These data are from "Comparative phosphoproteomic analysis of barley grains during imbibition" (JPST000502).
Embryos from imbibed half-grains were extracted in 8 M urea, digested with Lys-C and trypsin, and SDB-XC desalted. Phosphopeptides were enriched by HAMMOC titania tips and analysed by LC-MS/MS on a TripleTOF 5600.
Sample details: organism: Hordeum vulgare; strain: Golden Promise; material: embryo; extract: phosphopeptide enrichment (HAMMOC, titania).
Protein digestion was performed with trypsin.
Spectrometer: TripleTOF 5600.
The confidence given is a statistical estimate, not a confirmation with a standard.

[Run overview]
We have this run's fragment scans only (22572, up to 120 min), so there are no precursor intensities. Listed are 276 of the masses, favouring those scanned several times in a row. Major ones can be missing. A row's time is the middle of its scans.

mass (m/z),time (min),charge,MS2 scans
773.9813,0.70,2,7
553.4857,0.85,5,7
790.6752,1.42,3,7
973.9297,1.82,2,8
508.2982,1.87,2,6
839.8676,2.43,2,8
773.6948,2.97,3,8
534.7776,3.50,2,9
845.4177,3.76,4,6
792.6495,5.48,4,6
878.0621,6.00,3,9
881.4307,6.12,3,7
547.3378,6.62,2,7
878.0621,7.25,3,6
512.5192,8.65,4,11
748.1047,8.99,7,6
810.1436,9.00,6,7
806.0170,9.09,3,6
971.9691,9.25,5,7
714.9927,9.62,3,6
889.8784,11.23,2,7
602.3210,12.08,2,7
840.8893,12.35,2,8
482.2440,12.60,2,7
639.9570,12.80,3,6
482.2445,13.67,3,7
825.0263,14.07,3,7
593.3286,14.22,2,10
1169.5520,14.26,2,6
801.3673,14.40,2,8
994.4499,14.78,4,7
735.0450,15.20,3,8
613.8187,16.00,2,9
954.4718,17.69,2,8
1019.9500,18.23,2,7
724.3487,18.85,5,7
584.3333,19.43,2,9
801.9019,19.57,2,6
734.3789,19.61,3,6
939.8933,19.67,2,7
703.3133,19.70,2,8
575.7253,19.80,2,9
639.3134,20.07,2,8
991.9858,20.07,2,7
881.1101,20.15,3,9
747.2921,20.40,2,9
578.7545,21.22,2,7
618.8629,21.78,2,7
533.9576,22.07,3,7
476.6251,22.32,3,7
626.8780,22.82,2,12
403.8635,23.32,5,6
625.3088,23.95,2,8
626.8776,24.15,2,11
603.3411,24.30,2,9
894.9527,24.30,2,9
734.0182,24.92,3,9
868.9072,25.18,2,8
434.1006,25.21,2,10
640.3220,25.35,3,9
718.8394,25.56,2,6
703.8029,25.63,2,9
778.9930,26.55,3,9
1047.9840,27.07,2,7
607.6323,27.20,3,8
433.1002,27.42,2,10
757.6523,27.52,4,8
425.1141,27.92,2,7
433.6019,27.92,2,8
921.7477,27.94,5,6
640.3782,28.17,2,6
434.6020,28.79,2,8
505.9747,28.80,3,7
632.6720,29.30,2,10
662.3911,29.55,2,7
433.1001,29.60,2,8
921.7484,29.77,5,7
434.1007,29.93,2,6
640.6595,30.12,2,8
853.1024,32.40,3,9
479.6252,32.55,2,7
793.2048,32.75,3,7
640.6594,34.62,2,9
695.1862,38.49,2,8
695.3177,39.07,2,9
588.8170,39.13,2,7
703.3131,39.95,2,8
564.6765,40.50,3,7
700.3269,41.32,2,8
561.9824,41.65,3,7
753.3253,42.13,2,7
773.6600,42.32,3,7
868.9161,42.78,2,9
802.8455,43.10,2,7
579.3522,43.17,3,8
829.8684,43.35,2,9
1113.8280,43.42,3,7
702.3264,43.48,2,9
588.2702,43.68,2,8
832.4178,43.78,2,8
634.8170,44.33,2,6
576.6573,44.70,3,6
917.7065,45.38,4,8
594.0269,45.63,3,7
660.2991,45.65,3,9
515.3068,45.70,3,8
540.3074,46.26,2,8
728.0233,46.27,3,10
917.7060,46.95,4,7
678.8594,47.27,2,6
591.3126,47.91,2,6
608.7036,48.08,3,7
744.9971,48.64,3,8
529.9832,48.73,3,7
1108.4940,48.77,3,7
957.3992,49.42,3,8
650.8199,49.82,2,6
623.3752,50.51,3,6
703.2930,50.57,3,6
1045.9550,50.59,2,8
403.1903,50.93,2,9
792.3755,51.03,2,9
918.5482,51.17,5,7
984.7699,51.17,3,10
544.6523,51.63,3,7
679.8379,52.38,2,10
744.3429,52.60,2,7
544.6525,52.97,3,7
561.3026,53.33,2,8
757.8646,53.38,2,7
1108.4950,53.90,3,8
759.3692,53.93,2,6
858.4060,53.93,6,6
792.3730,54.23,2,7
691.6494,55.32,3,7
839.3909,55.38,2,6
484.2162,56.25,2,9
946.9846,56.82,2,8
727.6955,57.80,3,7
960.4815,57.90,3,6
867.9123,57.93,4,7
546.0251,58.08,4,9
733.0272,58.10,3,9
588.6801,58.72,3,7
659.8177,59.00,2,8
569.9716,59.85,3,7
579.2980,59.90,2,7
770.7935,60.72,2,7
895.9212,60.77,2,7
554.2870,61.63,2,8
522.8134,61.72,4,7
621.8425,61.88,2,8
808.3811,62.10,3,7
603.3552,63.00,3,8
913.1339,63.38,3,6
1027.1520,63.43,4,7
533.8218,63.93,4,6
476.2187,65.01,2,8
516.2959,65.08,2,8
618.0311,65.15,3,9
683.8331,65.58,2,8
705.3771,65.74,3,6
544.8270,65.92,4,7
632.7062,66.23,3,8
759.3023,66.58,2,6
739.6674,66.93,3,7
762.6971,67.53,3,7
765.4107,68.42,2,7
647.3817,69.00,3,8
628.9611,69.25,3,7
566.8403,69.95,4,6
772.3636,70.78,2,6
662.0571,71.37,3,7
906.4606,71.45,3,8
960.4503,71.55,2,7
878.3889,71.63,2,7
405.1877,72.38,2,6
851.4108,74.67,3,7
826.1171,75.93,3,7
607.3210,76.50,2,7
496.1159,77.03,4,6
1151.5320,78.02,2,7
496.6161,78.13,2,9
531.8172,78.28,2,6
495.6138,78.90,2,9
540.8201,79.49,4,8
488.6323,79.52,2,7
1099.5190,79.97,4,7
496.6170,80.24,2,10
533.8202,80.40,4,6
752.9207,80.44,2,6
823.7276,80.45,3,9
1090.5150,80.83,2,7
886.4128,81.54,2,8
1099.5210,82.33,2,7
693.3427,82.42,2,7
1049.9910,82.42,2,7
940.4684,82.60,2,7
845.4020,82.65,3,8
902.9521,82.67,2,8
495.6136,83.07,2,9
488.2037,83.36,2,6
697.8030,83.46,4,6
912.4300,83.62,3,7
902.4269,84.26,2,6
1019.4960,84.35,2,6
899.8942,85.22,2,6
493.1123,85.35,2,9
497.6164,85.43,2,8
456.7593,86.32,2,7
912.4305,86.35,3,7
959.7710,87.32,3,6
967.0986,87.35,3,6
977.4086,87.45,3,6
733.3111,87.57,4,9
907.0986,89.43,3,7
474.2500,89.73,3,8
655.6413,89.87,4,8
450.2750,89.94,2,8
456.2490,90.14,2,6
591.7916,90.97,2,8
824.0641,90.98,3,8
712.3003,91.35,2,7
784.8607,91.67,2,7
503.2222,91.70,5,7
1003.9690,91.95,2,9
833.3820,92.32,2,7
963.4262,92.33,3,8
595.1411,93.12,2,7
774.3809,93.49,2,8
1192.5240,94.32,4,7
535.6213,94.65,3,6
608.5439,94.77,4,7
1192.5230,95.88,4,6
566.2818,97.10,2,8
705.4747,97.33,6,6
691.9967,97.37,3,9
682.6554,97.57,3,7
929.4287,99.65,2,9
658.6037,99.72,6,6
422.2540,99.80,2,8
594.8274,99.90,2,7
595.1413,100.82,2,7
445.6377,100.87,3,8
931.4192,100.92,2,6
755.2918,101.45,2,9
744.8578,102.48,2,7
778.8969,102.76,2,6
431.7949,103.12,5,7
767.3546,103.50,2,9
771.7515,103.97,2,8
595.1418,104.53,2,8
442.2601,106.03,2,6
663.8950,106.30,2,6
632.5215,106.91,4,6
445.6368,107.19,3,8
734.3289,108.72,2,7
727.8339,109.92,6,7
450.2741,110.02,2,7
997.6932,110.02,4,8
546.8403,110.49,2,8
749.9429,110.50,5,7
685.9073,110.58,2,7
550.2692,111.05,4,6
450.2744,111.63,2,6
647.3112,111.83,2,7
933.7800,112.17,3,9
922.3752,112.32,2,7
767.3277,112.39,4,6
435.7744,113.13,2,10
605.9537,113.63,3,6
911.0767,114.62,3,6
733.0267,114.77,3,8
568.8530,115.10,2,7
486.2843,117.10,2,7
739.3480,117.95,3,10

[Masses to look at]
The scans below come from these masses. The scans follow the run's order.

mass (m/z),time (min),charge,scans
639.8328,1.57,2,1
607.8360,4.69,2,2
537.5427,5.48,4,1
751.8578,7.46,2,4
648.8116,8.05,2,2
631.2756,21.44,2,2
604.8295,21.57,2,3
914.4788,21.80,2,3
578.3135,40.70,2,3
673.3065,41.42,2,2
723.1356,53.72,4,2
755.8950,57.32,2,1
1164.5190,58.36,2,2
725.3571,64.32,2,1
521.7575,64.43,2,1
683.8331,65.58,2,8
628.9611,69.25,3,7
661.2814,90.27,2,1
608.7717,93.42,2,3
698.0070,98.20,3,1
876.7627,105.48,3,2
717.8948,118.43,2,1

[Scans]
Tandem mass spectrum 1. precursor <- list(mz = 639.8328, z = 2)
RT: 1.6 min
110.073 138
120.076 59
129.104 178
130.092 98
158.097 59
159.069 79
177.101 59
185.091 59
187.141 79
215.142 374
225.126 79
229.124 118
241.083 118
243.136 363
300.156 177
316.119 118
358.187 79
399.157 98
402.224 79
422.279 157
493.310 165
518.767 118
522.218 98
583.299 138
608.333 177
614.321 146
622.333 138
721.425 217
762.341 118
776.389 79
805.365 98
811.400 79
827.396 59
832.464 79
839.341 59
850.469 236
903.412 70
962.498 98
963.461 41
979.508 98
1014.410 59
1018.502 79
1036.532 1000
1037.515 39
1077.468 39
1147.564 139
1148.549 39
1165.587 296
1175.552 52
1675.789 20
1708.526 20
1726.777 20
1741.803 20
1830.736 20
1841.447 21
Peak labels: y1-18 129.104, a2 215.142, b2-18 225.126, b2 243.136, b3 300.156, y3 422.279, y4 493.310, y9(2+) 518.767, y10(2+) 583.299, y5 608.333, y6 721.425, y7-18 832.464, y7 850.469, y8-17 962.498, y8 979.508, y9-18 1018.502, y9 1036.532, y10-18 1147.564, y10-17 1148.549, y10 1165.587
Call: LEGEELDAFKK 0.99

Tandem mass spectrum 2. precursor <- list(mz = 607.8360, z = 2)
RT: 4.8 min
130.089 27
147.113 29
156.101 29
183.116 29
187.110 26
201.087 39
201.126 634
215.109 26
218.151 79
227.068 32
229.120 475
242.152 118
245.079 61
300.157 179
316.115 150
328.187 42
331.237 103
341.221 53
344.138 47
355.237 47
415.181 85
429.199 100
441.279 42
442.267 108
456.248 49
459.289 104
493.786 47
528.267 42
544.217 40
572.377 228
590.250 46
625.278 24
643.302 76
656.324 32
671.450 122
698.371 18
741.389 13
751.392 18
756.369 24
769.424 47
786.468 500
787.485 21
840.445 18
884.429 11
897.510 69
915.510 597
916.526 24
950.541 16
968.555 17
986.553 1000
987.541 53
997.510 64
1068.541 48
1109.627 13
Peak labels: y1 147.113, AE internal 201.087, a2 201.126, y2 218.151, ED-18 internal 227.068, b2 229.120, LQ internal 242.152, ED internal 245.079, b3 300.157, AED internal 316.115, DVL internal 328.187, y3 331.237, VLQ internal 341.221, AEDV internal 415.181, b4 429.199, y4-18 441.279, y4-17 442.267, DVLQ internal 456.248, y4 459.289, y9(2+) 493.786, b5 544.217, y5 572.377, b6-18 625.278, b6 643.302, y6 671.450, b7 756.369, y7 786.468, b8 884.429, y8-18 897.510, y8 915.510, y9-18 968.555, y9 986.553, b9 997.510, b10 1068.541
Call: DLAEDVLQLAK 0.99

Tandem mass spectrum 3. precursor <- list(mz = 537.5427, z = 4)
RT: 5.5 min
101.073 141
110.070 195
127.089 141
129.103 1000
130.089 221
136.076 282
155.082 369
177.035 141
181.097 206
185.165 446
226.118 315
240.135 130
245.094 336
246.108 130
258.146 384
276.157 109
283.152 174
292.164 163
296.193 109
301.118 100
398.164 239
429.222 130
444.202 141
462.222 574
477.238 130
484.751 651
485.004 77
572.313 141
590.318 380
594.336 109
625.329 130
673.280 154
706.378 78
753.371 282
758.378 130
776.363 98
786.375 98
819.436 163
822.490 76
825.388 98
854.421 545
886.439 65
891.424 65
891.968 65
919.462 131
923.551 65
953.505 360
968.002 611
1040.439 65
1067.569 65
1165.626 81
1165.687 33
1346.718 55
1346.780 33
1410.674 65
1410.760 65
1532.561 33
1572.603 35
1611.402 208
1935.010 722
Peak labels: PG-28 internal 127.089, y1-18 129.103, y1-17 130.089, immonium Y 136.076, PG internal 155.082, a2 185.165, PGA internal 226.118, PM(+15.99) internal 245.094, y2-18 258.146, y2 276.157, GAGD internal 301.118, y4-18 444.202, y4 462.222, y5-18 572.313, y5 590.318, y6 753.371, y7 854.421, y17(2+) 919.462, y8 953.505, y18(2+) 968.002, y10 1165.626, y18 1935.010
Call: VIPGAGDKPM(+15.99)IVVTYKGEEK 0.90

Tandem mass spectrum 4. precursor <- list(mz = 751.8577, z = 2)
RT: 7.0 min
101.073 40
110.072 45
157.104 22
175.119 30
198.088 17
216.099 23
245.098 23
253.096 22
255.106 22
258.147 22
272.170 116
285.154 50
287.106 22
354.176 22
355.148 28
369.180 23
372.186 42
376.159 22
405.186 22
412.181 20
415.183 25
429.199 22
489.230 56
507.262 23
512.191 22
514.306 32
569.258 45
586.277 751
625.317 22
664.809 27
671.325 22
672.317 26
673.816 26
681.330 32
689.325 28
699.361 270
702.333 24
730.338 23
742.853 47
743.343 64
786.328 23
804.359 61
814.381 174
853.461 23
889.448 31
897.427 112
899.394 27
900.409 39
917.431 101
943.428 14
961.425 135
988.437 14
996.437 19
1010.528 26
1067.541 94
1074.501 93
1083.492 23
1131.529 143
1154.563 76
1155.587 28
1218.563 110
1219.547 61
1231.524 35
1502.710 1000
Peak labels: y1 175.119, QS-18 internal 198.088, QS internal 216.099, SGL internal 258.147, y2 272.170, b3 285.154, b4-18 354.176, b4 372.186, b5-17 412.181, y3-17 415.183, y4 489.230, y5-17 569.258, y5 586.277, y12-18(2+) 664.809, b7-18 671.325, y12(2+) 673.816, b7 689.325, y6 699.361, y13(2+) 702.333, precursor-18(2+) 742.853, precursor-17(2+) 743.343, b8 804.359, y7 814.381, a9 889.448, y8-64 897.427, b9-17 900.409, b9 917.431, y8-18 943.428, y8 961.425, y9 1074.501, y10 1131.529, y11-64 1154.563, y11 1218.563, b12 1231.524, precursor 1502.710
Call: VGQSGLM(+15.99)DLPGC(+57.02)PR 0.99

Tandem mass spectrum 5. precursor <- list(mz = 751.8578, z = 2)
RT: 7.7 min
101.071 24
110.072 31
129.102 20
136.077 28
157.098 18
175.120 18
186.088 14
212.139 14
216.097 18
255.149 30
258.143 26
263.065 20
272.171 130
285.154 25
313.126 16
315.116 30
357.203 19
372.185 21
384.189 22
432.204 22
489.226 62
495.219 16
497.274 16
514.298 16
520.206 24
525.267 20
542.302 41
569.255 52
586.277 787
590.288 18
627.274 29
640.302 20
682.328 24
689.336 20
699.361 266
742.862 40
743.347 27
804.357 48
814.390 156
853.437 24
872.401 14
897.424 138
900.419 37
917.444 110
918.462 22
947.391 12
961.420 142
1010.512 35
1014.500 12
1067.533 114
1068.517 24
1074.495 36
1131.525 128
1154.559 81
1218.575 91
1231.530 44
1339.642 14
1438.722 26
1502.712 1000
The same precursor as scan 4. The peaks in common include scan 4's y4, y5, y6, y7, y8, y9, y10 and y11.
Peak labels: immonium Q 101.071, a2 129.102, b2 157.098, y1 175.120, GQ internal 186.088, QS internal 216.097, y2-17 255.149, SGL internal 258.143, y2 272.171, b3 285.154, b4 372.185, y3 432.204, y4 489.226, a6 514.298, b6-17 525.267, b6 542.302, y5-17 569.255, y5 586.277, y6-17 682.328, b7 689.336, y6 699.361, precursor-18(2+) 742.862, precursor-17(2+) 743.347, b8 804.357, y7 814.390, y8-64 897.424, b9-17 900.419, b9 917.444, y8 961.420, y9-64 1010.512, b10 1014.500, y10-64 1067.533, y9 1074.495, y10 1131.525, y11-64 1154.559, y11 1218.575, b12 1231.530, y13-64 1339.642, precursor 1502.712
Call: VGQSGLM(+15.99)DLPGC(+57.02)PR 0.99

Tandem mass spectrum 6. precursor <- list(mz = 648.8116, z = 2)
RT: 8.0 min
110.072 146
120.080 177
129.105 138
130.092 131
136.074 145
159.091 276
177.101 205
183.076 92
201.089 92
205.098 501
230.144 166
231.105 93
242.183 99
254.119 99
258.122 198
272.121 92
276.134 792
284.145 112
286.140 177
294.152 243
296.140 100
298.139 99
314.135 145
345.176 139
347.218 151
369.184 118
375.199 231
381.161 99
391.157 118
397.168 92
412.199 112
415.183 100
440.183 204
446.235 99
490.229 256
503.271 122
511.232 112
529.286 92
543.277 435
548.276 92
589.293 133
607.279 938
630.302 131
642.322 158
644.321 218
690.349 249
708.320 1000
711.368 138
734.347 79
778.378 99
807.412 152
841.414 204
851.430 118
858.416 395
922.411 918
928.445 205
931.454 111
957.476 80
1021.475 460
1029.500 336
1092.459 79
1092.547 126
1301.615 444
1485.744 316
Peak labels: immonium F 120.080, a2 177.101, b2 205.098, b3-18 258.122, b3 276.134, AVD internal 286.140, y2 294.152, PTD internal 314.135, y3-64 345.176, b4 375.199, y3-18 391.157, TPTD internal 415.183, b5 490.229, y5-64 543.277, b6 589.293, y5 607.279, y6-64 644.321, b7 690.349, y6 708.320, y8-64 858.416, y8 922.411, y9 1021.475
Call: GFAVDVTPTDM(+15.99)K 0.99

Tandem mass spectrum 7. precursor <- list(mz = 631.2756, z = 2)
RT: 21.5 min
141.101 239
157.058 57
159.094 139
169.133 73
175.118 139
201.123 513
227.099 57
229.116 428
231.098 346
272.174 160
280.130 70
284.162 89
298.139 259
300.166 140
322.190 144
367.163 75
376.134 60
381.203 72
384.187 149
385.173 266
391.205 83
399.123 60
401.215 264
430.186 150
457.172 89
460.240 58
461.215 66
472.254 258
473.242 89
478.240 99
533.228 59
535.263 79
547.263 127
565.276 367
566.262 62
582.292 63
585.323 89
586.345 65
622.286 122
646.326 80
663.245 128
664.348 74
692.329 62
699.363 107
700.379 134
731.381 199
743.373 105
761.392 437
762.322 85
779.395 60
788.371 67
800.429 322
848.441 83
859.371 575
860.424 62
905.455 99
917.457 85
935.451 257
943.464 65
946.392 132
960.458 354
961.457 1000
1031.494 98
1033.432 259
Peak labels: y1 175.118, a2 201.123, b2 229.116, b3-18 298.139, y2 322.190, y7-98(2+) 381.203, b4-18 385.173, y3-98 391.205, y7(2+) 430.186, y4-98 478.240, y5-98 565.276, precursor-98(2+) 582.292, y5 663.245, y6-98 664.348, y7-98 761.392, y6 762.322, y8-98 848.441, y7 859.371, y9-98 935.451, y8 946.392, y9 1033.432
Call: DLSSPVSSS(+79.97)FR 0.90; or DLSSPVSS(+79.97)SFR 0.10
Positional isomers that this scan does not fully resolve.
Likely also present: IWC(+57.02)TNLAPER, charge 2, m/z 630.31; its peaks: y3 401.215, b6 788.371, y7 800.429, y8 960.458

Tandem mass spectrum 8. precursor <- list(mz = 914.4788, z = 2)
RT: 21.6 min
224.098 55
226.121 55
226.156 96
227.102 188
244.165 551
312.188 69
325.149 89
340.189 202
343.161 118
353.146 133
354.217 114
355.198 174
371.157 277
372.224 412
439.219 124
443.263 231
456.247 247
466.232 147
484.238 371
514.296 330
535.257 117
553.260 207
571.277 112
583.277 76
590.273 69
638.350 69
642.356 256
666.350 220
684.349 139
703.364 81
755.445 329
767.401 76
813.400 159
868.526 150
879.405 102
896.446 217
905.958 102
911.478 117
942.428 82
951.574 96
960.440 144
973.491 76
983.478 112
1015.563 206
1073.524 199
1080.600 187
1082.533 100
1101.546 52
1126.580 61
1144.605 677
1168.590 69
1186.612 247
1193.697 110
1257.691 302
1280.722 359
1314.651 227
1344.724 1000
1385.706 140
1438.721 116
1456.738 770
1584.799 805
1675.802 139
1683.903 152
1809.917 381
Peak labels: QP internal 226.121, y2-18 226.156, PE internal 227.102, y2 244.165, PEI internal 340.189, a4 343.161, b4-18 353.146, y3-18 354.217, y3-17 355.198, b4 371.157, y3 372.224, y4 443.263, a5 456.247, b5-18 466.232, b5 484.238, y5 514.296, b6-18 553.260, b6 571.277, y6 642.356, b7-18 666.350, b7 684.349, y7 755.445, b8 813.400, y8 868.526, precursor-17(2+) 905.958, b9-18 942.428, b9 960.440, y9 1015.563, b10 1073.524, y10 1144.605, b11-18 1168.590, b11 1186.612, y11-64 1193.697, y11 1257.691, y12-64 1280.722, b12 1314.651, y12 1344.724, b13 1385.706, b14-18 1438.721, b14 1456.738, b15 1584.799, y15 1683.903
Call: SGPEISIEM(+15.99)ILQAAQPK 0.99

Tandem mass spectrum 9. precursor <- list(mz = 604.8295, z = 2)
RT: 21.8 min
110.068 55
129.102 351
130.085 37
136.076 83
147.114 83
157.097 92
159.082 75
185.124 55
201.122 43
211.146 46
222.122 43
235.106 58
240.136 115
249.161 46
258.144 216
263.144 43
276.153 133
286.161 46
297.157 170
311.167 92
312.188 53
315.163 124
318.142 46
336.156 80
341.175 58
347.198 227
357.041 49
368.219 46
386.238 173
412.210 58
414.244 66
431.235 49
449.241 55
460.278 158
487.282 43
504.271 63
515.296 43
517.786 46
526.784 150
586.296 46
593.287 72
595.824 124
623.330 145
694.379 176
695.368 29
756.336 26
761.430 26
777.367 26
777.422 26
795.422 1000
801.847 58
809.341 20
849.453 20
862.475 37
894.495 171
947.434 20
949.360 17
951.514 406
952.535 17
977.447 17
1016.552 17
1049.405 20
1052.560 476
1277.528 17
Peak labels: a2 129.102, y1-17 130.085, immonium Y 136.076, y1 147.114, b2 157.097, VT internal 201.122, AY internal 235.106, b3-18 240.136, b3 258.144, y2 276.153, b4-18 297.157, b4 315.163, TAY-18 internal 318.142, TAY internal 336.156, y3 347.198, TAYI internal 449.241, y4 460.278, y10-18(2+) 517.786, y10(2+) 526.784, precursor-18(2+) 595.824, y5 623.330, y6 694.379, y7-18 777.422, y7 795.422, b9 862.475, y8 894.495, y9 951.514, y10 1052.560
Call: GVTGVTAYIAEK 0.99

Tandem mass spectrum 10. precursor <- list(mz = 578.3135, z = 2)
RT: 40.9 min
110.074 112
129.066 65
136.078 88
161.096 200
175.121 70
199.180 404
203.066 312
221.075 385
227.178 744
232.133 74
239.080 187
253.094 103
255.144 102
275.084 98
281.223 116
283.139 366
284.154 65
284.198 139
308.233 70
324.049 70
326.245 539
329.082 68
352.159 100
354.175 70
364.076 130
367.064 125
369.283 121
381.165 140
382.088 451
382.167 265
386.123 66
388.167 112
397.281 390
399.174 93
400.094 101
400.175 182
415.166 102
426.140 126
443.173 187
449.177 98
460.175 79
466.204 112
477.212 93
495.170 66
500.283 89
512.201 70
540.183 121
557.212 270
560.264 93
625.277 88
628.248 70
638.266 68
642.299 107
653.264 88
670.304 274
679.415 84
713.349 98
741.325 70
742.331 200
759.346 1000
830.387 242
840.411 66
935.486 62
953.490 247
Peak labels: a2 199.180, b2 227.178, PGQ internal 283.139, LVA internal 284.198, b3-18 308.233, b3 326.245, APGQ internal 354.175, C(+57.02)NL internal 388.167, b4 397.281, PGQC(+57.02) internal 443.173, y4 477.212, PGQC(+57.02)N internal 557.212, b7 679.415, y7 759.346, y8 830.387, b9-18 935.486, b9 953.490
Call: LLVAPGQC(+57.02)NLA 0.99

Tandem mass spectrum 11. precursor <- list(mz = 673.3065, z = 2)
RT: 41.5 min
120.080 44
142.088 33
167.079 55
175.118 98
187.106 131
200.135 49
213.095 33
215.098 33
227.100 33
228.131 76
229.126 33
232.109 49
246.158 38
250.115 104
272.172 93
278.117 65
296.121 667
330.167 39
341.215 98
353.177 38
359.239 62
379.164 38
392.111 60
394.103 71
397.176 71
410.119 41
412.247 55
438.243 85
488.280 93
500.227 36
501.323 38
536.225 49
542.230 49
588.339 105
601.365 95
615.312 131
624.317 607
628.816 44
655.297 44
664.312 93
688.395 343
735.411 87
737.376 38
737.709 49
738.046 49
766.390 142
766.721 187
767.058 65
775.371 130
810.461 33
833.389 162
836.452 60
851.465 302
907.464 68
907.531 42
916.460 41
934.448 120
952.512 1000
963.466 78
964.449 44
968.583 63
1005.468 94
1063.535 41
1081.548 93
Peak labels: b2-98 167.079, y1 175.118, PE internal 227.100, y2-17 229.126, y2 246.158, b3-98 296.121, SLE internal 330.167, y3 359.239, b3 394.103, b4-98 397.176, y4 488.280, y5 601.365, precursor-98(2+) 624.317, precursor-18(2+) 664.312, y6 688.395, y7 851.465, y8 952.512, y9-18 1063.535, y9 1081.548
Call: S(+79.97)PETYSLELAR 0.99

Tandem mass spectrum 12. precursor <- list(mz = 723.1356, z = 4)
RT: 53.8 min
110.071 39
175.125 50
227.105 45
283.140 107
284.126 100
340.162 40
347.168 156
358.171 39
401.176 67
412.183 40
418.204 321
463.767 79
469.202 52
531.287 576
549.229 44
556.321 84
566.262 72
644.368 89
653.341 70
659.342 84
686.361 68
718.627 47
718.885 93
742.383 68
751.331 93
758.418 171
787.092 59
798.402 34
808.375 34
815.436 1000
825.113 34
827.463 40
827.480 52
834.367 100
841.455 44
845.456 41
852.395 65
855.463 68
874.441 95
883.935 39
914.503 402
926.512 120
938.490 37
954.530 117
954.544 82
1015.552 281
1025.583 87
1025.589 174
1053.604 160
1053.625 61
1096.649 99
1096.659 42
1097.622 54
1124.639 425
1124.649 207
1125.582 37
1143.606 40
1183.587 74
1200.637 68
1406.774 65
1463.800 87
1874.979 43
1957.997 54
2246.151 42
Peak labels: PGQ internal 283.140, GPE internal 284.126, PGQG internal 340.162, y3 347.168, y4-17 401.176, QGPE internal 412.183, y4 418.204, y5 531.287, b5 556.321, y6 644.368, b20(3+) 659.342, precursor-18(4+) 718.627, precursor-17(4+) 718.885, b7 742.383, y7 758.418, b24(3+) 787.092, y8-17 798.402, y8 815.436, b17(2+) 845.456, b8 855.463, y18-18(2+) 874.441, y9 914.503, b9 954.530, y10 1015.552, b10 1053.604, a11 1096.649, b11 1124.639, y11-18 1125.582, y11 1143.606, y12-17 1183.587, y12 1200.637, b14 1406.774, b15 1463.800, b19 1874.979, b20-18 1957.997, b23 2246.151
Call: RGVKDEGLVVAPGQGPEGQTVGNIIAGDR 0.99

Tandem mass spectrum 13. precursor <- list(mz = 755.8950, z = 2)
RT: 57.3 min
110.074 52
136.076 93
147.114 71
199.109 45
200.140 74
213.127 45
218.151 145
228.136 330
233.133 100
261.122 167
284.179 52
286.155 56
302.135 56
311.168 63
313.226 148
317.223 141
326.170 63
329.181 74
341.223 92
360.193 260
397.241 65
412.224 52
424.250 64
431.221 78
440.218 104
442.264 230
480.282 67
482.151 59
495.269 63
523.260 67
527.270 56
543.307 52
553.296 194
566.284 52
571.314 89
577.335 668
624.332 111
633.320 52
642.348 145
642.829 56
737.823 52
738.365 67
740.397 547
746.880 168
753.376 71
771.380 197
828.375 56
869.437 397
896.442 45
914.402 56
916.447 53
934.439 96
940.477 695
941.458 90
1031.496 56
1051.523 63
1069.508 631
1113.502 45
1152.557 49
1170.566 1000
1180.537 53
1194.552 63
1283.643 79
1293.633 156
Peak labels: immonium Y 136.076, y1 147.114, a3 200.140, y2 218.151, b3 228.136, YP internal 261.122, TEA internal 302.135, a4 313.226, y3 317.223, b4 341.223, PYV internal 360.193, b5-18 424.250, b5 442.264, y4 480.282, b6-18 553.296, b6 571.314, y5 577.335, b7-18 624.332, y11-18(2+) 633.320, b7 642.348, y6 740.397, precursor-18(2+) 746.880, b8-18 753.376, b8 771.380, y7 869.437, b9-18 916.447, b9 934.439, y8 940.477, b10 1031.496, y9-18 1051.523, y9 1069.508, y10-18 1152.557, y10 1170.566, b11 1194.552, y11 1283.643, b12 1293.633
Call: GGLLTEAEYPYVAK 0.99

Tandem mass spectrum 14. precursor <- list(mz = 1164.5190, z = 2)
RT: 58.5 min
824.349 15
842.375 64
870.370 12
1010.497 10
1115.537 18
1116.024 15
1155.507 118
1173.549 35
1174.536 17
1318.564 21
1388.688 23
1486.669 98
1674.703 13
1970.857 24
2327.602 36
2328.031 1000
Peak labels: b9 842.375, y8 870.370, precursor-98(2+) 1115.537, y11 1155.507, y12 1318.564, y14-98 1388.688, y14 1486.669, y19 1970.857, precursor 2328.031
Call: AQASPSGGWPAYPTSPAAYGS(+79.97)PK 0.55

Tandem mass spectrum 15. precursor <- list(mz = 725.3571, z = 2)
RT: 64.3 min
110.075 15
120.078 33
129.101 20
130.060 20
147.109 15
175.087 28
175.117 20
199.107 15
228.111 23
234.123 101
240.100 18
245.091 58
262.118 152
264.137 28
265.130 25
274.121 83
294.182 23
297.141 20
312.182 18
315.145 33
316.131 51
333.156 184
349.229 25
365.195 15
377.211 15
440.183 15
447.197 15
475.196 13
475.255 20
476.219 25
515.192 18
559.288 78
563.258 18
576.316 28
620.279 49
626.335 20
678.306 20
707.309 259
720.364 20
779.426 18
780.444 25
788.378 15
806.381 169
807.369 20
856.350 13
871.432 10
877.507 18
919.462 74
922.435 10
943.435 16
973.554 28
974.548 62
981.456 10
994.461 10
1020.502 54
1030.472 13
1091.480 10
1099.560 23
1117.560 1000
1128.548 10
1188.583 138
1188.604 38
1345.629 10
Peak labels: immonium F 120.078, y1 175.117, PT internal 199.107, a2 234.123, b2-17 245.091, b2 262.118, SW internal 274.121, b3-18 315.145, b3-17 316.131, b3 333.156, y3 476.219, y10(2+) 559.288, y4 563.258, y5 620.279, b6-18 626.335, y6 707.309, y7-18 788.378, y7 806.381, y8 919.462, y9 1020.502, y10-18 1099.560, y10 1117.560, y11 1188.604
Call: NFAPTIVSGSWDR 0.99

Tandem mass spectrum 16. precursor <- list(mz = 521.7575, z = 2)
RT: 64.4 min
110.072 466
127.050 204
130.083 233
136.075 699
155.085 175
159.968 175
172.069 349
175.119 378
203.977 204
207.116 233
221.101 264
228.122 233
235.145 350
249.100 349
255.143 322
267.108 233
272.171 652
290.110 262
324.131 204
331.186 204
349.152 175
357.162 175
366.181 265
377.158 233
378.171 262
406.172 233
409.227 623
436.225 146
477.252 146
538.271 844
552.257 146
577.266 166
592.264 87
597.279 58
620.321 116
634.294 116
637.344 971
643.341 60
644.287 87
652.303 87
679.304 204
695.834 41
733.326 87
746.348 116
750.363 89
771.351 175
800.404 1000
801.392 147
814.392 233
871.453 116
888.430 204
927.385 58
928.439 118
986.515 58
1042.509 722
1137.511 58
Peak labels: immonium H 110.072, immonium Y 136.075, b3 172.069, y1 175.119, EH-18 internal 249.100, y2-17 255.143, EH internal 267.108, y2 272.171, GGAY internal 349.152, b5 406.172, y3 409.227, y7(2+) 436.225, y4 538.271, y5-17 620.321, b7 634.294, y5 637.344, b8 771.351, y6 800.404, y7 871.453, precursor 1042.509
Call: GGGAYVEHPR 0.99

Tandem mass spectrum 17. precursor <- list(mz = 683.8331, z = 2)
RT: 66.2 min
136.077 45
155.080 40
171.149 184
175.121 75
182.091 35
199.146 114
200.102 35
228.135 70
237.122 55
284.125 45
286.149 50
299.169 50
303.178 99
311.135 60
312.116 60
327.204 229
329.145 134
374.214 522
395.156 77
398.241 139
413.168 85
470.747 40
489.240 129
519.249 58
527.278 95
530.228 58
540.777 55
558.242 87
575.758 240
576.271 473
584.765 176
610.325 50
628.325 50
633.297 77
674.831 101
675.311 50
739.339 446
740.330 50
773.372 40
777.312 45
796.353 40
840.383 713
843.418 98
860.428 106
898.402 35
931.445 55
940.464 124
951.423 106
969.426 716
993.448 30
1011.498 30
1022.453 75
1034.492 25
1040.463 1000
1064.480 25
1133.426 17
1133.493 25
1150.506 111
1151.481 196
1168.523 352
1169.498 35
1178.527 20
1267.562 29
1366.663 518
Peak labels: immonium Y 136.077, a2 171.149, y1 175.121, b2 199.146, QA internal 200.102, VQ internal 228.135, y3-17 286.149, VQA internal 299.169, y3 303.178, QAE-18 internal 311.135, b3 327.204, QAE internal 329.145, y4 374.214, b4 398.241, y5 489.240, b5 527.278, y11-18(2+) 575.758, y6 576.271, y11(2+) 584.765, b6-18 610.325, b6 628.325, precursor-18(2+) 674.831, precursor-17(2+) 675.311, y7 739.339, b7-18 773.372, y8 840.383, b8-18 860.428, y9-18 951.423, y9 969.426, b9 993.448, y10-18 1022.453, y10 1040.463, b10 1064.480, y11-18 1150.506, y11-17 1151.481, y11 1168.523, precursor 1366.663
Call: VVQAETYSDAGAR 0.99

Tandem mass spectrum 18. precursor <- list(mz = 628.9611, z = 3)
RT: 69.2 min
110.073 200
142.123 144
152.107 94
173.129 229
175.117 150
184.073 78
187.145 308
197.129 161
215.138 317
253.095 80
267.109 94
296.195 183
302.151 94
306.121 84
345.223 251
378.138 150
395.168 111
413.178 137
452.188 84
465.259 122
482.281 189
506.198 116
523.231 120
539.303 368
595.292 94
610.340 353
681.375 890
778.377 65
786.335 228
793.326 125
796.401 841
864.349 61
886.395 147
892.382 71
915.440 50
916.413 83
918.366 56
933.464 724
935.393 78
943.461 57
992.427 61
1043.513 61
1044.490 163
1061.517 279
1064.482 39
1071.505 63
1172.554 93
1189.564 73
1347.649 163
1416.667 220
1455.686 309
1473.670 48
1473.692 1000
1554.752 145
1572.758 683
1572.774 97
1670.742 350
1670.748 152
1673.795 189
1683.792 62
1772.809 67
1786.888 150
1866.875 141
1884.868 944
Peak labels: immonium H 110.073, y1 175.117, a2 187.145, b2-18 197.129, b2 215.138, b3-18 296.195, y3 345.223, HDAA internal 395.168, QHDA internal 452.188, y4-17 465.259, y4 482.281, y5 539.303, y11(2+) 595.292, y6 610.340, y7 681.375, y15(2+) 786.335, y8 796.401, y17(2+) 886.395, y9-18 915.440, y9 933.464, b9-17 935.393, y10-18 1043.513, y10-17 1044.490, y10 1061.517, y11-17 1172.554, y11 1189.564, y13 1347.649, y14-98 1416.667, y15-98 1473.692, y16-98 1572.758, y16 1670.742, y17-98 1673.795, precursor 1884.868
Call: LTVGS(+79.97)GTQQHDAAGHGIR 0.98

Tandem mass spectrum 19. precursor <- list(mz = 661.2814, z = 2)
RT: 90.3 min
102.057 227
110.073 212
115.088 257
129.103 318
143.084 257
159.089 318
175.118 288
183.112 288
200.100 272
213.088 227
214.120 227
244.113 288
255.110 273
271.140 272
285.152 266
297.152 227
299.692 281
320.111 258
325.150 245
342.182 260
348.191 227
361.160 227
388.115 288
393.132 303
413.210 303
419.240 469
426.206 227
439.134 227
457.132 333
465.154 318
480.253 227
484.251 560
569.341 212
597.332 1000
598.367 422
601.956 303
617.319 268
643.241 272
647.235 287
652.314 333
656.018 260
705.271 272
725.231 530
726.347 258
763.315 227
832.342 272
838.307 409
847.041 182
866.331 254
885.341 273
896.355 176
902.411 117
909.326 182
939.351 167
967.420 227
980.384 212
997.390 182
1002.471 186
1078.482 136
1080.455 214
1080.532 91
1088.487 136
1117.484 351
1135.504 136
Peak labels: a2 115.088, b2 143.084, b3 214.120, AAQ internal 271.140, y3 320.111, b4-17 325.150, b4 342.182, b5 413.210, b6 484.251, a7 569.341, b7 597.332, y6 725.231, y7 838.307, y9 980.384, b10 1002.471, b11 1117.484
Call: AAAQAALEEM(+15.99)DAD 0.99

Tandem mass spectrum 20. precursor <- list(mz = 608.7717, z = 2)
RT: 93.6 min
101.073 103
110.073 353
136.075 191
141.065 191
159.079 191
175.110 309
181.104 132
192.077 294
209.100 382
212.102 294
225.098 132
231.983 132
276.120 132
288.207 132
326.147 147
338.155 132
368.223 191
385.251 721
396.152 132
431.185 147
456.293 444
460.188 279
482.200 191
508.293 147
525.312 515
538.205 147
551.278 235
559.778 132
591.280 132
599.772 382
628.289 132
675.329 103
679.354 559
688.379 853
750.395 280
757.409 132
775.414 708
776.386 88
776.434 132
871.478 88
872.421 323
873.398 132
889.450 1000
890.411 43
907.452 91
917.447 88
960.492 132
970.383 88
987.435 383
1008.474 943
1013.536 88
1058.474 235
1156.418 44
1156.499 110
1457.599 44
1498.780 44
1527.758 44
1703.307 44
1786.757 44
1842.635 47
Peak labels: immonium Y 136.075, b2-18 141.065, b2 159.079, b3-18 212.102, y2 288.207, b4-18 326.147, y3-17 368.223, y3 385.251, b5 431.185, y4 456.293, y5-98 525.312, precursor-98(2+) 559.778, precursor-18(2+) 599.772, y6-98 688.379, y7-98 775.414, y7 873.398, y8-98 889.450, y9-98 960.492, y8 987.435, y9 1058.474
Call: ASANSYS(+79.97)APIR 0.99

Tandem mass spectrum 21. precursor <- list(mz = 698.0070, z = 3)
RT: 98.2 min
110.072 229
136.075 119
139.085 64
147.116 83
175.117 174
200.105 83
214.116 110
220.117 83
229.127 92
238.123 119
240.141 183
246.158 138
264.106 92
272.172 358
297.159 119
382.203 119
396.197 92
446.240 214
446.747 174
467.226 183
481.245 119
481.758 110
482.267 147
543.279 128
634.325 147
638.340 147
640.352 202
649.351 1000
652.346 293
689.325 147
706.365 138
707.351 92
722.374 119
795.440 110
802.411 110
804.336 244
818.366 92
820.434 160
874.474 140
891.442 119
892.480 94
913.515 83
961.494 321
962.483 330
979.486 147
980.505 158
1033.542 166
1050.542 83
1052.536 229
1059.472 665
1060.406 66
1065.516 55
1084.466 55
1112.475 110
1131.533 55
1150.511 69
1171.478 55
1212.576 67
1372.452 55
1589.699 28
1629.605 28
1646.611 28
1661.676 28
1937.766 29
Peak labels: y1 175.117, b2 200.105, y2 272.172, b6-17 467.226, y11-98(2+) 481.245, b8-18 634.325, b8 652.346, y8-98 706.365, b10-18 802.411, y8 804.336, b10 820.434, y11-98 961.494, b13 1033.542, y11 1059.472, y12-18 1112.475
Call: QAAAAAPAPAAAAPASPGGGPS(+79.97)PR 0.85

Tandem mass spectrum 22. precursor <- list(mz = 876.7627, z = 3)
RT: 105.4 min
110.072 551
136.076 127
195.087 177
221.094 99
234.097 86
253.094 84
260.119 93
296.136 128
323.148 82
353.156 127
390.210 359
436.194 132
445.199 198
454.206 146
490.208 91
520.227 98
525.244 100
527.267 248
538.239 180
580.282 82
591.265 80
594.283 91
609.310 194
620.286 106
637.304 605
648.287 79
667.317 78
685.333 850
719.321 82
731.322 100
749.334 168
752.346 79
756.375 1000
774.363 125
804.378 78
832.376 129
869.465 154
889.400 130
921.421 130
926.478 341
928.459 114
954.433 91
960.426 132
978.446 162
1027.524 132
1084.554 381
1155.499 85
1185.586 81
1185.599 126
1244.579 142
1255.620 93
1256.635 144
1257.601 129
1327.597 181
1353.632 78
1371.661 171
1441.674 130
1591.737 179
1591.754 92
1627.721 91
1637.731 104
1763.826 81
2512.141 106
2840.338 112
Peak labels: no ion series assigned
Call: not identified

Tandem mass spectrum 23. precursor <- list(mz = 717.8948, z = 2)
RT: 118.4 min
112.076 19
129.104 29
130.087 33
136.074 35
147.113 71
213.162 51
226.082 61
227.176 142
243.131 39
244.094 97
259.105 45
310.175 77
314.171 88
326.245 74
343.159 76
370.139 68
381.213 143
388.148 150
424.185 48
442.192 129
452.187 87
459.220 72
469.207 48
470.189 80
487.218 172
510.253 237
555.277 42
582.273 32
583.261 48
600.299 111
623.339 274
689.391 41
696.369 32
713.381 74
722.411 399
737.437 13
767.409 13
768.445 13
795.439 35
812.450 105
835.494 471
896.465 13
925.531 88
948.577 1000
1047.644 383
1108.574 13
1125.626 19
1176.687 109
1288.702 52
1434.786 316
Peak labels: y1-18 129.104, y1-17 130.087, immonium Y 136.074, y1 147.113, VL internal 213.162, NE-18 internal 226.082, LL internal 227.176, NE internal 244.094, b3 259.105, y2 310.175, IEA internal 314.171, VLL internal 326.245, NEV internal 343.159, b4-18 370.139, y3 381.213, b4 388.148, a5 459.220, b5-18 469.207, b5-17 470.189, b5 487.218, y4 510.253, b6-17 583.261, b6 600.299, y5 623.339, y12(2+) 689.391, b7-17 696.369, b7 713.381, y6 722.411, b8-17 795.439, b8 812.450, y7 835.494, b9 925.531, y8 948.577, y9 1047.644, b11-17 1108.574, b11 1125.626, y10 1176.687, b12 1288.702, precursor 1434.786
Call: GSNEVLLVIEAYK 0.99

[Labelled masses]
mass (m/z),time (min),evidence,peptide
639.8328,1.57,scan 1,LEGEELDAFKK
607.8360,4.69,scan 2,DLAEDVLQLAK
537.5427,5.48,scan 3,VIPGAGDKPM(+15.99)IVVTYKGEEK
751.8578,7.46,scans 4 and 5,VGQSGLM(+15.99)DLPGC(+57.02)PR
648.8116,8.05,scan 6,GFAVDVTPTDM(+15.99)K
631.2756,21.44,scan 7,DLSSPVSSS(+79.97)FR (site uncertain)
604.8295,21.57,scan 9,GVTGVTAYIAEK
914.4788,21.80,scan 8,SGPEISIEM(+15.99)ILQAAQPK
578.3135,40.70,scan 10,LLVAPGQC(+57.02)NLA
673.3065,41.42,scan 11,S(+79.97)PETYSLELAR
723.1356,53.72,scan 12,RGVKDEGLVVAPGQGPEGQTVGNIIAGDR
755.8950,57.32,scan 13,GGLLTEAEYPYVAK
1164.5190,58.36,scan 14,AQASPSGGWPAYPTSPAAYGS(+79.97)PK (uncertain)
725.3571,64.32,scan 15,NFAPTIVSGSWDR
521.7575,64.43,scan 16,GGGAYVEHPR
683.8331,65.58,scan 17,VVQAETYSDAGAR
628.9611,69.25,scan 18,LTVGS(+79.97)GTQQHDAAGHGIR
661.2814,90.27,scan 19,AAAQAALEEM(+15.99)DAD
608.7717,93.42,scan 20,ASANSYS(+79.97)APIR
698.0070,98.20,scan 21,QAAAAAPAPAAAAPASPGGGPS(+79.97)PR
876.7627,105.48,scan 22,unknown
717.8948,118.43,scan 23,GSNEVLLVIEAYK